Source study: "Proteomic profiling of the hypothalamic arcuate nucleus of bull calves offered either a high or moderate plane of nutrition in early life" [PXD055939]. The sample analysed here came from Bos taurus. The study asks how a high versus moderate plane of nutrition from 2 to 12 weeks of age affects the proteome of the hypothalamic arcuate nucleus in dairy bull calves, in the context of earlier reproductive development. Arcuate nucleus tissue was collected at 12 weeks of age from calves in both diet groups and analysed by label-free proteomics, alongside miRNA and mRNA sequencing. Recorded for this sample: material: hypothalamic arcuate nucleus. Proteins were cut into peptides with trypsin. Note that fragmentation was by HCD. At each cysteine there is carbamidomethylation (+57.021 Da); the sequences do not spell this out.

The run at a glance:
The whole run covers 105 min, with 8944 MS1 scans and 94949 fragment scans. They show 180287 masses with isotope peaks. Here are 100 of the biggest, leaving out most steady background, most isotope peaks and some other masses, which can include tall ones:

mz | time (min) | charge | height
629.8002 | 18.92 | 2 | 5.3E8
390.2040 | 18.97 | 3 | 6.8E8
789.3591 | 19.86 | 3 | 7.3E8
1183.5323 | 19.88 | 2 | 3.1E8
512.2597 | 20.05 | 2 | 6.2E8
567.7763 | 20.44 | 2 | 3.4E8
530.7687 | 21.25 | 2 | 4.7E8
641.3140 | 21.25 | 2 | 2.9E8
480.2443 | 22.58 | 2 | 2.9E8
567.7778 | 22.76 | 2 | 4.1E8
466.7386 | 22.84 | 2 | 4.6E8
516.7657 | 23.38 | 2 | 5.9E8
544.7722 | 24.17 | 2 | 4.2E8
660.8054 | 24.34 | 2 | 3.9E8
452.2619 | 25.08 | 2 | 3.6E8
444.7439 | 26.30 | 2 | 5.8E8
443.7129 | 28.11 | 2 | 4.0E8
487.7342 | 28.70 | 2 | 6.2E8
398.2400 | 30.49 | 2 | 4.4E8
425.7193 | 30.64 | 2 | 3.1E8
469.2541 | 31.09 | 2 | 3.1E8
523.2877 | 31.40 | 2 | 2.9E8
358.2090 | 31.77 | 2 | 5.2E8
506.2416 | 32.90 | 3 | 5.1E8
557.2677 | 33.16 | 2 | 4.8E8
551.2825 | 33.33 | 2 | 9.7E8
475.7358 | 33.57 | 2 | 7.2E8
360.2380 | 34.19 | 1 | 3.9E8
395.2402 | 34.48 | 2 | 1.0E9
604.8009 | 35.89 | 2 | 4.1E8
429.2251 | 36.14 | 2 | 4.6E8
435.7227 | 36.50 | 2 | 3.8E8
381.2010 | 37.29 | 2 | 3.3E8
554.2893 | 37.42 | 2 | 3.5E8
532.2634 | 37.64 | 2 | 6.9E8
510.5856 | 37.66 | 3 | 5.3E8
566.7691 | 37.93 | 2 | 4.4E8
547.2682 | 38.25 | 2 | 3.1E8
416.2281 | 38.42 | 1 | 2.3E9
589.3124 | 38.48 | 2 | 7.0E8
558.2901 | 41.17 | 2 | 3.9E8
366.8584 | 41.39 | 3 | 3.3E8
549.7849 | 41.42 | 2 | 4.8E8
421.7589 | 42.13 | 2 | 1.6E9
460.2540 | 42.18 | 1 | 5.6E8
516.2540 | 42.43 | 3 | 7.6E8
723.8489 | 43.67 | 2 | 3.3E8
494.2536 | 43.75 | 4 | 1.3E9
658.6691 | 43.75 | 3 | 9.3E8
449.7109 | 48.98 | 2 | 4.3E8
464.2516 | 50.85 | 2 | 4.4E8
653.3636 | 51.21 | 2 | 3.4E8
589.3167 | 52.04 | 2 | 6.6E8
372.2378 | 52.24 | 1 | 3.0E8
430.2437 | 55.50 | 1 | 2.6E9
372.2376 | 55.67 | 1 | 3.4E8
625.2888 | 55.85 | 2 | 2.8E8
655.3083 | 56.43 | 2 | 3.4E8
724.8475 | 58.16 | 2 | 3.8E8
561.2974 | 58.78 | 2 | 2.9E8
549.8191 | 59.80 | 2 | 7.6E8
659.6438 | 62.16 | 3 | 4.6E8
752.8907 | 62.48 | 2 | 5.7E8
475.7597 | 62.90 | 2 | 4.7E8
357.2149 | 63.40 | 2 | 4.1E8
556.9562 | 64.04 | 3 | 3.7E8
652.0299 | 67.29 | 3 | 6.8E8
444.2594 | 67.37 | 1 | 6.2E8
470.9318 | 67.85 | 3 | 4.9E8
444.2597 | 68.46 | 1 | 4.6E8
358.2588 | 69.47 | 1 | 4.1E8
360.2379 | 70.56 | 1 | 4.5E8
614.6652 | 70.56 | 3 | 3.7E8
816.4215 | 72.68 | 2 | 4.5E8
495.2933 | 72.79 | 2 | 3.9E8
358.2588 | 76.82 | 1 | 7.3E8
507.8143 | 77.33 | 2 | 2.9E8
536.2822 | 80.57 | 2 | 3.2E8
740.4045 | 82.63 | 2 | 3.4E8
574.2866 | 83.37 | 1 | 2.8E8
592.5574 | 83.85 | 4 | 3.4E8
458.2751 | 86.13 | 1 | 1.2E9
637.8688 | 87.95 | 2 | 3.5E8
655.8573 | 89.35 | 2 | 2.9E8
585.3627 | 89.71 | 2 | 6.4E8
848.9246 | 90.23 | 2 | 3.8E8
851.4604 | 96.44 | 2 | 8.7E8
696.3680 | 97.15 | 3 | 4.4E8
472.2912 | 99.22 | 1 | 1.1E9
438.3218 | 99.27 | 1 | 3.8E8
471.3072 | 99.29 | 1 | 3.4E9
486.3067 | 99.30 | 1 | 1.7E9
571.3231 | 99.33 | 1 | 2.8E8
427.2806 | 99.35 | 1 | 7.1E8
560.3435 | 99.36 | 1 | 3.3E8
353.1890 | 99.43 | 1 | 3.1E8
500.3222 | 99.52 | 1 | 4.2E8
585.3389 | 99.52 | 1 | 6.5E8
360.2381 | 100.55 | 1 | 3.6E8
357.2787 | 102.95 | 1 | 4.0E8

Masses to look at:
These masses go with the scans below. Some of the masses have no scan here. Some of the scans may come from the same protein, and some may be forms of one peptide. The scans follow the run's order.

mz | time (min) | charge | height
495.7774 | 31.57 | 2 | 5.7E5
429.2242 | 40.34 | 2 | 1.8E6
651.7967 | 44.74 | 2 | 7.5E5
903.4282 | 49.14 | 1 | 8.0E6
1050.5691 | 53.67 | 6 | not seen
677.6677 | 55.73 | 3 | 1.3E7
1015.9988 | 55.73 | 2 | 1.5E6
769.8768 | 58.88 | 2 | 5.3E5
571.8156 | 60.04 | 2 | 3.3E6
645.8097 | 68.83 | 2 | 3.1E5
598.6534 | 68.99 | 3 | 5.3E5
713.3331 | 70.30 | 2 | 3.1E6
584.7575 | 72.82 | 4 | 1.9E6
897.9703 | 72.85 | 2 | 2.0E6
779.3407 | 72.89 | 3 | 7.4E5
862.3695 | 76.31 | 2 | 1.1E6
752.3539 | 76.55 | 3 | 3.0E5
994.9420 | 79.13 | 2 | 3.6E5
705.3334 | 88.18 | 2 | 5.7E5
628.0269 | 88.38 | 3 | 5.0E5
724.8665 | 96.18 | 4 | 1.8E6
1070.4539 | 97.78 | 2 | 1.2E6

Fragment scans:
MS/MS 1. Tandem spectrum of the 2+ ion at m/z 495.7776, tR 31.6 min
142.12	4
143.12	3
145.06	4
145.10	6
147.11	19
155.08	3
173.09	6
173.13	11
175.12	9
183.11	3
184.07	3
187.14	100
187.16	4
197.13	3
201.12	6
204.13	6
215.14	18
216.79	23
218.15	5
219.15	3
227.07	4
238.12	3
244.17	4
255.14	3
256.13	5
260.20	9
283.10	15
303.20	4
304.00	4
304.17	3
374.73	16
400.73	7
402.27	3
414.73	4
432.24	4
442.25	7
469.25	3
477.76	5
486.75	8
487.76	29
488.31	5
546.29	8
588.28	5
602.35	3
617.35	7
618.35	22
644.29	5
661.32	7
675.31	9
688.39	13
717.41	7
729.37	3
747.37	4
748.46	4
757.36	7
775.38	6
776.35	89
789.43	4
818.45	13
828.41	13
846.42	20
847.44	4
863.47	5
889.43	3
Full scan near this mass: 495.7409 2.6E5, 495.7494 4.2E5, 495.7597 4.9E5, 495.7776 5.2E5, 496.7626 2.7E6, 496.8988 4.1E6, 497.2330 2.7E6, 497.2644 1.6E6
Match: ATTVSEVVGK 0.99
Annotated peaks: 145.10 (a2) | 147.11 (y1) | 155.08 (b2-H2O) | 173.09 (b2) | 204.13 (y2) | 256.13 (b3-H2O) | 303.20 (y3) | 400.73 (y8-H2O 2+) | 402.27 (y4) | 618.35 (y6) | 717.41 (y7)

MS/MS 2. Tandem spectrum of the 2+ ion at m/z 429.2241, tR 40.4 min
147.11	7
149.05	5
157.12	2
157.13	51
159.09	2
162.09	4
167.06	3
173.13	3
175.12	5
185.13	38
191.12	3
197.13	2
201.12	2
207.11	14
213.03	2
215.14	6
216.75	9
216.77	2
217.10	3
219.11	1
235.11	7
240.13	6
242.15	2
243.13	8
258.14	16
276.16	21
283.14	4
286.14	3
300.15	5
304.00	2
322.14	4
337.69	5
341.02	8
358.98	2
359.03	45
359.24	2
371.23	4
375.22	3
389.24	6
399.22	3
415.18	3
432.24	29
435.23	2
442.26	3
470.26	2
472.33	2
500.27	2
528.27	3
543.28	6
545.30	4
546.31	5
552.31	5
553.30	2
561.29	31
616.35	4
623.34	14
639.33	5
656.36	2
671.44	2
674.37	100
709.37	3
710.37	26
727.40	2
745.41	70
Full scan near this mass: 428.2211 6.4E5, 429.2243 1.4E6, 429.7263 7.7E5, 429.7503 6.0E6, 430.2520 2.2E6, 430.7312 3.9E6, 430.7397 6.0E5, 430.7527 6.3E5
Match: FSAYLEK 0.95
Annotated peaks: 147.11 (y1) | 207.11 (a2) | 217.10 (b2-H2O) | 235.11 (b2) | 258.14 (y2-H2O) | 276.16 (y2) | 371.23 (y3-H2O) | 389.24 (y3) | 552.31 (y4) | 623.34 (y5) | 710.37 (y6)

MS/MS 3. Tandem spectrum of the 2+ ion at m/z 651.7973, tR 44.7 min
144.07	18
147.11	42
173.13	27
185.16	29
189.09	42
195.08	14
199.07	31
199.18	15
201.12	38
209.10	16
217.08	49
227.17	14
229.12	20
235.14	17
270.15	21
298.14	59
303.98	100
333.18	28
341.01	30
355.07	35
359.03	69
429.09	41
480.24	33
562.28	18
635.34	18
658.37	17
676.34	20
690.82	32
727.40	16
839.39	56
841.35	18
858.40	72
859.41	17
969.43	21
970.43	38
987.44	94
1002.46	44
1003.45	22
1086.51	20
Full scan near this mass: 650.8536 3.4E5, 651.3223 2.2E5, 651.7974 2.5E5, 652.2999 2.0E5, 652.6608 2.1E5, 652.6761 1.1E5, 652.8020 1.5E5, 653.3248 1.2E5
Match: DTVENTYFGEK 0.99
Annotated peaks: 147.11 (y1) | 173.13 (int. TV-CO) | 189.09 (a2) | 199.07 (b2-H2O) | 201.12 (int. TV) | 217.08 (b2) | 229.12 (int. VE) | 298.14 (b3-H2O) | 333.18 (y3) | 480.24 (y4) | 858.40 (y7) | 969.43 (y8-H2O) | 970.43 (b8) | 987.44 (y8) | 1086.51 (y9)

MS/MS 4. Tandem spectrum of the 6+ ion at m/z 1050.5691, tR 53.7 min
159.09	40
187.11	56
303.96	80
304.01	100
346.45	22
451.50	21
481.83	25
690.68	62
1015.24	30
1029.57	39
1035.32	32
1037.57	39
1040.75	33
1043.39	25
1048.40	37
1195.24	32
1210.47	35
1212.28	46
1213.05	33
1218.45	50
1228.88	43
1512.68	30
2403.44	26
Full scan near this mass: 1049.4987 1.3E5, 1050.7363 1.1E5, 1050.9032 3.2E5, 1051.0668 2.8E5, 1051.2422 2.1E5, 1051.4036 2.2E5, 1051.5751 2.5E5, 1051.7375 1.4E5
Match: not identified

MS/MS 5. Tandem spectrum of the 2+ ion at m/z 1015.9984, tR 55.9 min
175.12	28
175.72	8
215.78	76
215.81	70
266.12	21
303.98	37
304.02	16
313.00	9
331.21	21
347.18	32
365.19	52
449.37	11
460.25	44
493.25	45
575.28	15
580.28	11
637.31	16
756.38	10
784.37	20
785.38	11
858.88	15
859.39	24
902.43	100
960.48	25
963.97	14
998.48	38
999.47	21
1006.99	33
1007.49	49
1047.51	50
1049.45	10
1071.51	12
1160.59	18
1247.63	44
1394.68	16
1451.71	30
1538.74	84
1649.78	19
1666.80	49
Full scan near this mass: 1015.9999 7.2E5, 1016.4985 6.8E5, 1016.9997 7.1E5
Match: NLHQSGFSLSGTQVDEGVR 0.99
Annotated peaks: 175.12 (y1) | 266.12 (int. HQ) | 331.21 (y3) | 347.18 (b3-H2O) | 365.19 (b3) | 460.25 (y4) | 493.25 (b4) | 575.28 (y5) | 580.28 (b5) | 637.31 (b6) | 756.38 (a7) | 784.37 (b7) | 785.38 (y7-NH3) | 902.43 (y17 2+) | 960.48 (y9) | 1006.99 (prec-H2O 2+) | 1007.49 (prec-NH3 2+) | 1047.51 (y10) | 1071.51 (b10) | 1160.59 (y11) | 1247.63 (y12) | 1394.68 (y13) | 1451.71 (y14) | 1538.74 (y15) | 1649.78 (y16-NH3) | 1666.80 (y16)

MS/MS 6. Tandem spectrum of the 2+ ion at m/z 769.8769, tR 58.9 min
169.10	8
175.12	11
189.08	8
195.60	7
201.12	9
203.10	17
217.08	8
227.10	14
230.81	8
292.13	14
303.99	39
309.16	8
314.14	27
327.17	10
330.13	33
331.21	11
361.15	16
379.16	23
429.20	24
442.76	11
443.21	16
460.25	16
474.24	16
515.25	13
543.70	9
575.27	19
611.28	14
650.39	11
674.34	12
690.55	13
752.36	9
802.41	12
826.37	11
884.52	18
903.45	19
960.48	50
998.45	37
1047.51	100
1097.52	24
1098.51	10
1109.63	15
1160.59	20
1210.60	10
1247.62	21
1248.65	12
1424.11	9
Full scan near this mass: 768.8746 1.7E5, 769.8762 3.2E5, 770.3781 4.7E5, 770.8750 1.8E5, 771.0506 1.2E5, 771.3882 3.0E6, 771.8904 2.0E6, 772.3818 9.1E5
Against scan 5, the neutral mass is about 492.24 Da lighter. Recurring here: scan 5's y1, y3, y4, y5, y9, y10, y11 and y12. Shifted by that mass: that scan's b7 to 292.13 (b3 here).
Match: SGFSLSGTQVDEGVR 0.99
Annotated peaks: 175.12 (y1) | 201.12 (int. SL) | 292.13 (b3) | 331.21 (y3) | 361.15 (b4-H2O) | 379.16 (b4) | 460.25 (y4) | 474.24 (b5-H2O) | 515.25 (y10-H2O 2+) | 575.27 (y5) | 674.34 (y6) | 802.41 (y7) | 903.45 (y8) | 960.48 (y9) | 1047.51 (y10) | 1160.59 (y11) | 1247.62 (y12)

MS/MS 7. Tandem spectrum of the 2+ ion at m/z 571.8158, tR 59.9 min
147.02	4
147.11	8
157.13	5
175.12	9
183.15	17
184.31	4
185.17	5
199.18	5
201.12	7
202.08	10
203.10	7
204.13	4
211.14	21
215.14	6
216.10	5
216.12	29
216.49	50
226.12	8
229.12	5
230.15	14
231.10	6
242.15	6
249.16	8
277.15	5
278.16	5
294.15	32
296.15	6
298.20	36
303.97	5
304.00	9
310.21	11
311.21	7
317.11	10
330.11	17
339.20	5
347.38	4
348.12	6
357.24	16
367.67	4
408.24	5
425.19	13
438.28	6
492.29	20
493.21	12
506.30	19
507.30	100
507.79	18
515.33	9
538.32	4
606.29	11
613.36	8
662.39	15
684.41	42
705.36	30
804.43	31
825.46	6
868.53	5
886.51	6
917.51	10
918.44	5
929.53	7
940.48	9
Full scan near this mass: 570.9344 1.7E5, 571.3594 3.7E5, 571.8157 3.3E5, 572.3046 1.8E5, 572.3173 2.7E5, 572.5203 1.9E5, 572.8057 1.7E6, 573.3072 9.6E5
Match: GAPLVVICQ[Deamidated]GK 0.99
Annotated peaks: 147.11 (y1) | 204.13 (y2) | 226.12 (b3) | 339.20 (b4) | 438.28 (b5) | 493.21 (y4) | 507.79 (y9 2+) | 606.29 (y5) | 705.36 (y6) | 804.43 (y7) | 917.51 (y8)

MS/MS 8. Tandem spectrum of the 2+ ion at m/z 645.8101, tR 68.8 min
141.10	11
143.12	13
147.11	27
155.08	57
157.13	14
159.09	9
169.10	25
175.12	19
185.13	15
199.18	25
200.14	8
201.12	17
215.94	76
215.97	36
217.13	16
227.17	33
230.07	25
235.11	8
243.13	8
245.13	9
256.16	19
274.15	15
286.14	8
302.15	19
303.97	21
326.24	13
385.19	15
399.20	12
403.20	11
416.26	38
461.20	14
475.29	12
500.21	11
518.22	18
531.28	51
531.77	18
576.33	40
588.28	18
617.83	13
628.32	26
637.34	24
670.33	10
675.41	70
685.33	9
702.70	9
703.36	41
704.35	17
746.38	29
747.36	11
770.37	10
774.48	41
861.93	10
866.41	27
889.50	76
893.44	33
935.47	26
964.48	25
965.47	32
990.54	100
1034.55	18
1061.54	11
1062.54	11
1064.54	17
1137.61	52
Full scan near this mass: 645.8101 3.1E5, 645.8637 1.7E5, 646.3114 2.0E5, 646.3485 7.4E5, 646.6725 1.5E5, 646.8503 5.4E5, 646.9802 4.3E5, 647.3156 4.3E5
Match: DNPAFSFLHDK 0.90
Annotated peaks: 147.11 (y1) | 230.07 (b2) | 399.20 (y3) | 746.38 (y6) | 893.44 (y7) | 964.48 (y8) | 1061.54 (y9) | 1062.54 (y9 M+1)
Likely also present: GPFTDVVTTNLK, 2+, precursor 646.35. Ions: 155.08 (b2) | 302.15 (b3) | 403.20 (b4) | 475.29 (y4) | 518.22 (b5) | 576.33 (y5) | 990.54 (y9)

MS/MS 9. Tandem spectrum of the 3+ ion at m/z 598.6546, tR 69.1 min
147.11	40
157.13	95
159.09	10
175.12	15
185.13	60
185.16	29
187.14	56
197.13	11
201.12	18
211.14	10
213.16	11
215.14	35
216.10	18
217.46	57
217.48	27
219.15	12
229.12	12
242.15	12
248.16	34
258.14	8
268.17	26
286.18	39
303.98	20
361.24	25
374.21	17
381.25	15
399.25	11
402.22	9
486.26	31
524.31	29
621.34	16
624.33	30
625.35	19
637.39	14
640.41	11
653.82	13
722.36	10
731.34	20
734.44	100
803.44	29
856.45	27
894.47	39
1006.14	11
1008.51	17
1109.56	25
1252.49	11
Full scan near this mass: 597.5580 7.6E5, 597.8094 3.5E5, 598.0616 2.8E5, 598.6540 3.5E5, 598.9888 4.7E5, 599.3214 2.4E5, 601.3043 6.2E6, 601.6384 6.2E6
Match: AITIASQTNCPLYITK 0.99
Annotated peaks: 147.11 (y1) | 157.13 (a2) | 185.13 (b2) | 187.14 (int. IT-CO) | 197.13 (int. IT-H2O) | 211.14 (int. PL) | 215.14 (int. IT) | 216.10 (int. SQ) | 248.16 (y2) | 268.17 (b3-H2O) | 286.18 (b3) | 361.24 (y3) | 374.21 (int. PLY) | 381.25 (b4-H2O) | 524.31 (y4) | 637.39 (y5) | 653.82 (y11-H2O 2+) | 734.44 (y6) | 894.47 (y7) | 1008.51 (y8) | 1109.56 (y9)

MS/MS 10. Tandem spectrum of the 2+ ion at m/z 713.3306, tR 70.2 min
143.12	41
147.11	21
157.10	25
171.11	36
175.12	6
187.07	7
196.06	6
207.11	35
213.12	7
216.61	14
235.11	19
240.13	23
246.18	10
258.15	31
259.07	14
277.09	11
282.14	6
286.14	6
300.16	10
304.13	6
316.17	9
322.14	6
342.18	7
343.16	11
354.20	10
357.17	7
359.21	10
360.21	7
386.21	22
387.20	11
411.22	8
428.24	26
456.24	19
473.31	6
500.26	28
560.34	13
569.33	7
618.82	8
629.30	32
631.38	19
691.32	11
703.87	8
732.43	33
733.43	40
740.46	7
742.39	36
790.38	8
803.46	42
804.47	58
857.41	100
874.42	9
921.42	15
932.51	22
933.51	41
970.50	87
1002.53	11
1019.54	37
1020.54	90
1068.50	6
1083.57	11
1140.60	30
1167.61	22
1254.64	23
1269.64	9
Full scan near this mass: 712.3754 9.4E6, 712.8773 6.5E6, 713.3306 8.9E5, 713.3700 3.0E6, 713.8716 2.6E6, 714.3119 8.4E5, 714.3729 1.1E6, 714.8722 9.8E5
Match: GVNSFMVYM[Oxidation]AYK 0.90
Annotated peaks: 147.11 (y1) | 157.10 (b2) | 691.32 (y5) | 790.38 (y6) | 921.42 (y7) | 1068.50 (y8)
Likely also present: GLSFSEATASNLVK, 2+, precursor 712.38. Ions: 171.11 (b2) | 246.18 (y2) | 258.15 (b3) | 473.31 (y4) | 560.34 (y5) | 631.38 (y6) | 732.43 (y7) | 803.46 (y8) | 932.51 (y9) | 1019.54 (y10)

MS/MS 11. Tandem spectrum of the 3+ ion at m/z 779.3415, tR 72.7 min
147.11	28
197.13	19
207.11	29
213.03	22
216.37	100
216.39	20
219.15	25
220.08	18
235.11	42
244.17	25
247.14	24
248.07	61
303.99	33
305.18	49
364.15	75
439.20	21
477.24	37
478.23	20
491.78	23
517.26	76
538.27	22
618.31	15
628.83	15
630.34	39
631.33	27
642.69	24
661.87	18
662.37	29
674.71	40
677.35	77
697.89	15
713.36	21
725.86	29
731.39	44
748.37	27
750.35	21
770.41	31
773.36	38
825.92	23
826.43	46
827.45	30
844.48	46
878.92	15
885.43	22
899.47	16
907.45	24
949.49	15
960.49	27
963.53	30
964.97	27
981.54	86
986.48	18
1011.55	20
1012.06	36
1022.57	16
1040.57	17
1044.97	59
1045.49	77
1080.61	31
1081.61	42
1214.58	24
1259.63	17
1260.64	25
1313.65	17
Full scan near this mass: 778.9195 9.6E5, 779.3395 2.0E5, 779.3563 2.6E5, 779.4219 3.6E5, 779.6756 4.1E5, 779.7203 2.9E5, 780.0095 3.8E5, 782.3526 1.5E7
Match: SCCDYSLHVDITHWNDSVK 0.99
Annotated peaks: 147.11 (y1) | 220.08 (a2) | 248.07 (b2) | 725.86 (y12 2+) | 748.37 (y6) | 825.92 (y14 2+) | 885.43 (y7) | 907.45 (y15 2+) | 964.97 (y16 2+) | 986.48 (y8) | 1044.97 (y17 2+) | 1214.58 (y10) | 1313.65 (y11)

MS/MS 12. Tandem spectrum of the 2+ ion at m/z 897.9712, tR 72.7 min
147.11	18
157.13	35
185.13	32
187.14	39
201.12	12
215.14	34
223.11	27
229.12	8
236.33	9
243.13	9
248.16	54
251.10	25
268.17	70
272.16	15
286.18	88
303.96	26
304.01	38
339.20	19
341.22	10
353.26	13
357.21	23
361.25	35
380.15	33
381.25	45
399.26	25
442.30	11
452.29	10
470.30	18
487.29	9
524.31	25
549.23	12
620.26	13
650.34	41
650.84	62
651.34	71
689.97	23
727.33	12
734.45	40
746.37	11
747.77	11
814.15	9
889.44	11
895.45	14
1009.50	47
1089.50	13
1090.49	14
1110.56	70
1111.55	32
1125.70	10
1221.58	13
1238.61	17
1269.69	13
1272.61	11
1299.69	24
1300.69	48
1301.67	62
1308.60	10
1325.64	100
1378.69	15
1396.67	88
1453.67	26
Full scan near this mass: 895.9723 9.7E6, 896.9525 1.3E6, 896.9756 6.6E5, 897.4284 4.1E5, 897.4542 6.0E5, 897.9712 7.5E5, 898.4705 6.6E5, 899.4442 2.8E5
Compared with scan 9, this peptide measures about 0.99 Da heavier. The peaks in common include that scan's b2, b3, y1, y2, y3, y4 and y6. Shifted by that mass: that scan's y8 to 1009.50, y9 to 1110.56.
Match: AITIASQTN[Deamidated]CPLYITK 0.98
Annotated peaks: 147.11 (y1) | 157.13 (a2) | 185.13 (b2) | 187.14 (int. IT-CO) | 215.14 (int. IT) | 248.16 (y2) | 268.17 (b3-H2O) | 272.16 (int. IAS) | 286.18 (b3) | 361.25 (y3) | 381.25 (b4-H2O) | 399.26 (b4) | 442.30 (a5) | 470.30 (b5) | 487.29 (int. PLYI) | 524.31 (y4) | 734.45 (y6) | 1009.50 (y8) | 1110.56 (y9) | 1221.58 (y10-NH3) | 1238.61 (y10) | 1308.60 (y11-NH3) | 1325.64 (y11) | 1396.67 (y12)

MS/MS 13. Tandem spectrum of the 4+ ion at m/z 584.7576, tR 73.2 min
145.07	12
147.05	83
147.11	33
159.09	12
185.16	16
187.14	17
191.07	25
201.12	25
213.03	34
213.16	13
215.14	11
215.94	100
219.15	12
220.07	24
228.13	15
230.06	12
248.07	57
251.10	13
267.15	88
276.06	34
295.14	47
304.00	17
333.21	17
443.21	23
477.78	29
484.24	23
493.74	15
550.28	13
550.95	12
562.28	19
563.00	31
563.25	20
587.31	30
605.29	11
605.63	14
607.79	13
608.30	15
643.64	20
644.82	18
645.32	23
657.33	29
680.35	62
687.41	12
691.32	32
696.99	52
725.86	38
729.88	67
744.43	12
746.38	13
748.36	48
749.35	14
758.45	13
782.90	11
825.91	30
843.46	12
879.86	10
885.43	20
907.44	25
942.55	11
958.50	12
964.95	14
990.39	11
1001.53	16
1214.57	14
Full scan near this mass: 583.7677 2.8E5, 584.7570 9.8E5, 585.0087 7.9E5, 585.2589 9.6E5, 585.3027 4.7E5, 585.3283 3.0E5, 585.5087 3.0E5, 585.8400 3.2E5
The same neutral mass as scan 11, in a different charge state. Shared peaks include that scan's y1, y6, y7, y10, y12 2+, y14 2+, y15 2+ and y16 2+.
Match: SCCDYSLHVDITHWNDSVK 0.99
Annotated peaks: 147.11 (y1) | 159.09 (W immonium) | 220.07 (a2) | 230.06 (b2-H2O) | 248.07 (b2) | 333.21 (y3) | 443.21 (y7 2+) | 484.24 (y12 3+) | 493.74 (y8 2+) | 550.28 (y9 2+) | 550.95 (y14 3+) | 562.28 (y5) | 563.00 (y18 4+) | 563.25 (y18 4+ M+1) | 605.29 (y15 3+) | 605.63 (y15 3+ M+1) | 607.79 (y10 2+) | 608.30 (y10 2+ M+1) | 643.64 (y16 3+) | 657.33 (y11 2+) | 696.99 (y17 3+) | 725.86 (y12 2+) | 748.36 (y6) | 825.91 (y14 2+) | 885.43 (y7) | 907.44 (y15 2+) | 964.95 (y16 2+) | 1214.57 (y10)

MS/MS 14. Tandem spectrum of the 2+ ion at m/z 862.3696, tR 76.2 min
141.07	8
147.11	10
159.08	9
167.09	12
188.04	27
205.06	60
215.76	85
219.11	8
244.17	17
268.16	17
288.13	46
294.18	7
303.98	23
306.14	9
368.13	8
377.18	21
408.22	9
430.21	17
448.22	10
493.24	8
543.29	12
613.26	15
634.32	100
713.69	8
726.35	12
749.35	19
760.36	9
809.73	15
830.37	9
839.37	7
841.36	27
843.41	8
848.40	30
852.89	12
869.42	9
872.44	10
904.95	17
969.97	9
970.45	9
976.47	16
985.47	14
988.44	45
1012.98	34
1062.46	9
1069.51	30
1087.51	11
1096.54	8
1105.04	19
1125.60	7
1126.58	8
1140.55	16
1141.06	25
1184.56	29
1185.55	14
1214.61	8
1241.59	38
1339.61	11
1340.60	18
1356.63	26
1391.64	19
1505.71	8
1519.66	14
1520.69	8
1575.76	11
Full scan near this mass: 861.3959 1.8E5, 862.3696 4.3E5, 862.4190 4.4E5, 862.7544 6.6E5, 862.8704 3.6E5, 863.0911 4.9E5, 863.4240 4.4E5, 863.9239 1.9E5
Match: GM[Oxidation]YDGPVFDLTST[Phospho]PK 0.70 / GM[Oxidation]YDGPVFDLTS[Phospho]TPK 0.20 / GM[Oxidation]YDGPVFDLT[Phospho]STPK 0.10
These differ only in where the modification sits.
Annotated peaks for the leading candidate: 141.07 (b2-CH4SO) | 147.11 (y1) | 205.06 (b2) | 244.17 (y2) | 368.13 (b3) | 613.26 (y5) | 726.35 (y6) | 830.37 (prec-CH4SO 2+) | 841.36 (y7) | 988.44 (y8) | 1069.51 (y9-H2O) | 1087.51 (y9) | 1184.56 (y10) | 1241.59 (y11) | 1356.63 (y12) | 1519.66 (y13)

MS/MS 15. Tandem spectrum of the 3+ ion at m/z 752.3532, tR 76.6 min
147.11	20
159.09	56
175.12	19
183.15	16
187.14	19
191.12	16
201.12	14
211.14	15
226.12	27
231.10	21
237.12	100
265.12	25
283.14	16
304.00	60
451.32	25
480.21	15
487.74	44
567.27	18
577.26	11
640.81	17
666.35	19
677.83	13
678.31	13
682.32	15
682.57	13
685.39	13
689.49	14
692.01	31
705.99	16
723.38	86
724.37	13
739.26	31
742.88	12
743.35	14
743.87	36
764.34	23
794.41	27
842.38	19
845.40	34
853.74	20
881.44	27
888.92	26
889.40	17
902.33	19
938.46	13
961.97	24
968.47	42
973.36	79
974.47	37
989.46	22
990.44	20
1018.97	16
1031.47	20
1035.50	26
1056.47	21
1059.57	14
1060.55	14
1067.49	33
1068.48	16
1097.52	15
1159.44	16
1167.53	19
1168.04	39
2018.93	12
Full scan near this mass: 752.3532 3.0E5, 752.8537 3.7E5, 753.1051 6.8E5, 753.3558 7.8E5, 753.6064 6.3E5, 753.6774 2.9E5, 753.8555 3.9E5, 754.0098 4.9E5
Match: FADTRPWDPLNDM[Oxidation]IQYEK 0.90
Annotated peaks: 147.11 (y1) | 159.09 (W immonium) | 191.12 (a2) | 567.27 (y4) | 682.32 (y11-H2O 2+) | 989.46 (b8) | 990.44 (b16 2+) | 1018.97 (y16 2+) | 1056.47 (y8) | 1068.48 (b9-H2O) | 2018.93 (y16-H2O)

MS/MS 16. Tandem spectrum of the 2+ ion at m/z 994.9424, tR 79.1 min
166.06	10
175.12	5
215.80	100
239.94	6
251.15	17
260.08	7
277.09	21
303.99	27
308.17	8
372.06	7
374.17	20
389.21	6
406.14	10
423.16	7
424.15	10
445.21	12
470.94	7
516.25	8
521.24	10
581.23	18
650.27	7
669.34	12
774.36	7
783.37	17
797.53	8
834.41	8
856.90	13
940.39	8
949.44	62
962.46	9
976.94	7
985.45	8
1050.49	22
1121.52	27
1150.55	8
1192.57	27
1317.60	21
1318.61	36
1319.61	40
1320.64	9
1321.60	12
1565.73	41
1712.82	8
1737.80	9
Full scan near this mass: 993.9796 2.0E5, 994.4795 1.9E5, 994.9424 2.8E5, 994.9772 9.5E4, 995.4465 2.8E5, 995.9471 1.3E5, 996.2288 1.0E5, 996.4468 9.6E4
Match: no peptide assigned

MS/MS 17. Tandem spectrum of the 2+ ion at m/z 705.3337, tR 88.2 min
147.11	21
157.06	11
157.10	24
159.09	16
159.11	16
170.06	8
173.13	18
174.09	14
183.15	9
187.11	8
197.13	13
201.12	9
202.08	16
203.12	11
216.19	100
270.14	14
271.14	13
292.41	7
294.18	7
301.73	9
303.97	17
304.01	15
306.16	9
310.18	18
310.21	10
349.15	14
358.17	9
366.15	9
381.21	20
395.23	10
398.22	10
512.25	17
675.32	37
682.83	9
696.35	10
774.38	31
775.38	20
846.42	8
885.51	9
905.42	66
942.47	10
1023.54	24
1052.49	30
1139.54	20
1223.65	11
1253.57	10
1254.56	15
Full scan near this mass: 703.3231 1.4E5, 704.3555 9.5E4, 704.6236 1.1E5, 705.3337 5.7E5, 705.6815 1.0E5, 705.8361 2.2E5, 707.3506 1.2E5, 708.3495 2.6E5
Against scan 10, this peptide measures about 15.99 Da lighter. Recurring here: that scan's b2 and y1. Moved by the same mass: scan 10's y5 to 675.32, y6 to 774.38, y7 to 905.42, y8 to 1052.49.
Match: GVNSFMVYMAYK 0.99
Annotated peaks: 147.11 (y1) | 157.10 (b2) | 271.14 (b3) | 310.18 (y2) | 349.15 (int. NSF) | 358.17 (b4) | 366.15 (int. SFM) | 381.21 (y3) | 512.25 (y4) | 675.32 (y5) | 774.38 (y6) | 905.42 (y7) | 1052.49 (y8) | 1139.54 (y9) | 1253.57 (y10)

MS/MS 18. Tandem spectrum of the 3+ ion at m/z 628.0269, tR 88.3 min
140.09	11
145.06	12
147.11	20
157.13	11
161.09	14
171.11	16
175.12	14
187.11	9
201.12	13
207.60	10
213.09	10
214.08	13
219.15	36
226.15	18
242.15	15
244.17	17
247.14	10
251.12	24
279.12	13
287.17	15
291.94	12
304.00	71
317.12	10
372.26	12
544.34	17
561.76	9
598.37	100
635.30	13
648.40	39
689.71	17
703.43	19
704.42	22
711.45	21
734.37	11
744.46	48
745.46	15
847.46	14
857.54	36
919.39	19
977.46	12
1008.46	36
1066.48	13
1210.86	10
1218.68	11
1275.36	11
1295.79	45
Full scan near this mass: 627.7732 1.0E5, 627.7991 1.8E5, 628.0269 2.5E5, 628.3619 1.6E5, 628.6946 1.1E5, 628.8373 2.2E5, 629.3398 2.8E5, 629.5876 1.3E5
Match: GSSGGIQPDLLISLTAPKK 0.90
Annotated peaks: 145.06 (b2) | 147.11 (y1) | 214.08 (b3-H2O) | 372.26 (y3) | 544.34 (y5) | 648.40 (y12 2+) | 703.43 (y13-H2O 2+) | 744.46 (y7) | 857.54 (y8) | 1295.79 (y12)

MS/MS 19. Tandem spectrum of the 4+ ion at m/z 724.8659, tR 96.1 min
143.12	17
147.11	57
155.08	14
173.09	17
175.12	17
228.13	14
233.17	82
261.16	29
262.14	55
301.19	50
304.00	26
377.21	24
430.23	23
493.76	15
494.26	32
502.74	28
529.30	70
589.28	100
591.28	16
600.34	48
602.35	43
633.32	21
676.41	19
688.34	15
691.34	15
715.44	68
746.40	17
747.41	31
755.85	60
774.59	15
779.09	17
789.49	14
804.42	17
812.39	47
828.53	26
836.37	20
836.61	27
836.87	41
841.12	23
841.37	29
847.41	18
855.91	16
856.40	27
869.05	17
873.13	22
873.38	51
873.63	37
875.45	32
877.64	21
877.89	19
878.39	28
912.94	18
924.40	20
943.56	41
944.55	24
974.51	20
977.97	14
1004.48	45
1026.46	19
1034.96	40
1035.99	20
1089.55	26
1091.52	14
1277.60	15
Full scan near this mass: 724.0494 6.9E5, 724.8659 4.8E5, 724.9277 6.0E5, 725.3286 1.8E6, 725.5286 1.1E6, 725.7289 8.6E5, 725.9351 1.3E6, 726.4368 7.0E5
Match: PRPEDKDDLDVTELSNEDLLDQLVK 0.90
Annotated peaks: 147.11 (y1) | 591.28 (b10 2+) | 602.35 (y5) | 691.34 (b12 2+) | 715.44 (y6) | 755.85 (b13 2+) | 812.39 (b14 2+) | 828.53 (y7) | 847.41 (b15-NH3 2+) | 855.91 (b15 2+) | 856.40 (b15 2+ M+1) | 912.94 (b16 2+) | 943.56 (y8) | 1026.46 (b18-NH3 2+) | 1034.96 (b18 2+) | 1091.52 (b19 2+)

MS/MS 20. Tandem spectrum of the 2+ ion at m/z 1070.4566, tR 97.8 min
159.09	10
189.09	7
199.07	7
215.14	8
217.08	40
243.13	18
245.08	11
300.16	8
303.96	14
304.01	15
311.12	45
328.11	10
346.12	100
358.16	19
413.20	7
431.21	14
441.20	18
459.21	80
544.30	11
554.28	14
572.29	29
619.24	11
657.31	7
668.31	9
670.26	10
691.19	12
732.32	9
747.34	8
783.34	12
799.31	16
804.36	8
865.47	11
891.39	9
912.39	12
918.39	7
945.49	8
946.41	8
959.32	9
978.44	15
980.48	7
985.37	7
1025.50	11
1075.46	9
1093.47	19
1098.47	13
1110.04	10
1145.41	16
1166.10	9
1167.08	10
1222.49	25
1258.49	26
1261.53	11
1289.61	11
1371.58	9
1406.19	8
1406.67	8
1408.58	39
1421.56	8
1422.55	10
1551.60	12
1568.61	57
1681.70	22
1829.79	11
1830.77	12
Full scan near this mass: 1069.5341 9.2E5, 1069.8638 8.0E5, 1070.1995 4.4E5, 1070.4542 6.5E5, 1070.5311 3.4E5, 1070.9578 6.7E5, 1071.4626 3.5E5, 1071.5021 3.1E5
Match: TDELLCWEDSSGHWLYE 0.99
Annotated peaks: 159.09 (W immonium) | 189.09 (a2) | 199.07 (b2-H2O) | 215.14 (int. EL-CO) | 217.08 (b2) | 243.13 (int. EL) | 245.08 (int. DE) | 311.12 (y2) | 328.11 (b3-H2O) | 346.12 (b3) | 358.16 (int. DEL) | 431.21 (a4) | 441.20 (b4-H2O) | 459.21 (b4) | 544.30 (a5) | 554.28 (b5-H2O) | 572.29 (b5) | 732.32 (b6) | 747.34 (y5) | 804.36 (y6) | 891.39 (y7) | 918.39 (b7) | 978.44 (y8) | 1075.46 (y9-H2O) | 1093.47 (y9) | 1222.49 (y10) | 1408.58 (y11) | 1568.61 (y12) | 1681.70 (y13) | 1829.79 (b15)

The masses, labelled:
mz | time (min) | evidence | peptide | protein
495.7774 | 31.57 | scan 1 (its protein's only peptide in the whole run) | ATTVSEVVGK | ACSBG1 (rests on one peptide)
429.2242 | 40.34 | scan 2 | FSAYLEK | PYGM
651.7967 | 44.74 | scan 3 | DTVENTYFGEK | TMPO
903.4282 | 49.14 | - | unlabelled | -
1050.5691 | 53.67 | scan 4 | unlabelled | -
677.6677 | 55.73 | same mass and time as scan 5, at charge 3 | NLHQSGFSLSGTQVDEGVR | DPYSL3
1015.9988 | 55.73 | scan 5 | NLHQSGFSLSGTQVDEGVR | DPYSL3
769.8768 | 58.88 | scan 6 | SGFSLSGTQVDEGVR | DPYSL3
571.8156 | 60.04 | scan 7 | GAPLVVICQ[Deamidated]GK | DPYSL3
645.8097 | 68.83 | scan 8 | DNPAFSFLHDK | SUGP1
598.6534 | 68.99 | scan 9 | AITIASQTNCPLYITK | DPYSL3
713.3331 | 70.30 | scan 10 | GVNSFMVYM[Oxidation]AYK | DPYSL3
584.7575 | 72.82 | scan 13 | SCCDYSLHVDITHWNDSVK | DPYSL3
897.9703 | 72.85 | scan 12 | AITIASQTN[Deamidated]CPLYITK | DPYSL3
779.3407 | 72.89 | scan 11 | SCCDYSLHVDITHWNDSVK | DPYSL3
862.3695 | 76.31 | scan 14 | GM[Oxidation]YDGPVFDLTST[Phospho]PK (site uncertain) | DPYSL3
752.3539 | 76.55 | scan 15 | FADTRPWDPLNDM[Oxidation]IQYEK | OSBPL8
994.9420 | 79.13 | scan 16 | unlabelled | -
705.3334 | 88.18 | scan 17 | GVNSFMVYMAYK | DPYSL3
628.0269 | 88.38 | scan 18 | GSSGGIQPDLLISLTAPKK | NAXE
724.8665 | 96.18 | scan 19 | PRPEDKDDLDVTELSNEDLLDQLVK | TMPO
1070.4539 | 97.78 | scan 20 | TDELLCWEDSSGHWLYE | NME3

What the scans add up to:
- Scans 3 and 19: 2 peptides of Thymopoietin (TMPO, F1MCA8). These scans cover residues 102-126 and 320-330 of its 652 residues.
- Scans 5, 6, 7, 9, 10, 11, 12, 13, 14 and 17: 7 peptides of DPYSL3 protein (DPYSL3, A7MBI5). These scans cover residues 245-263, 274-285, 353-368, 555-565, 611-625 and 646-664 of its 684 residues.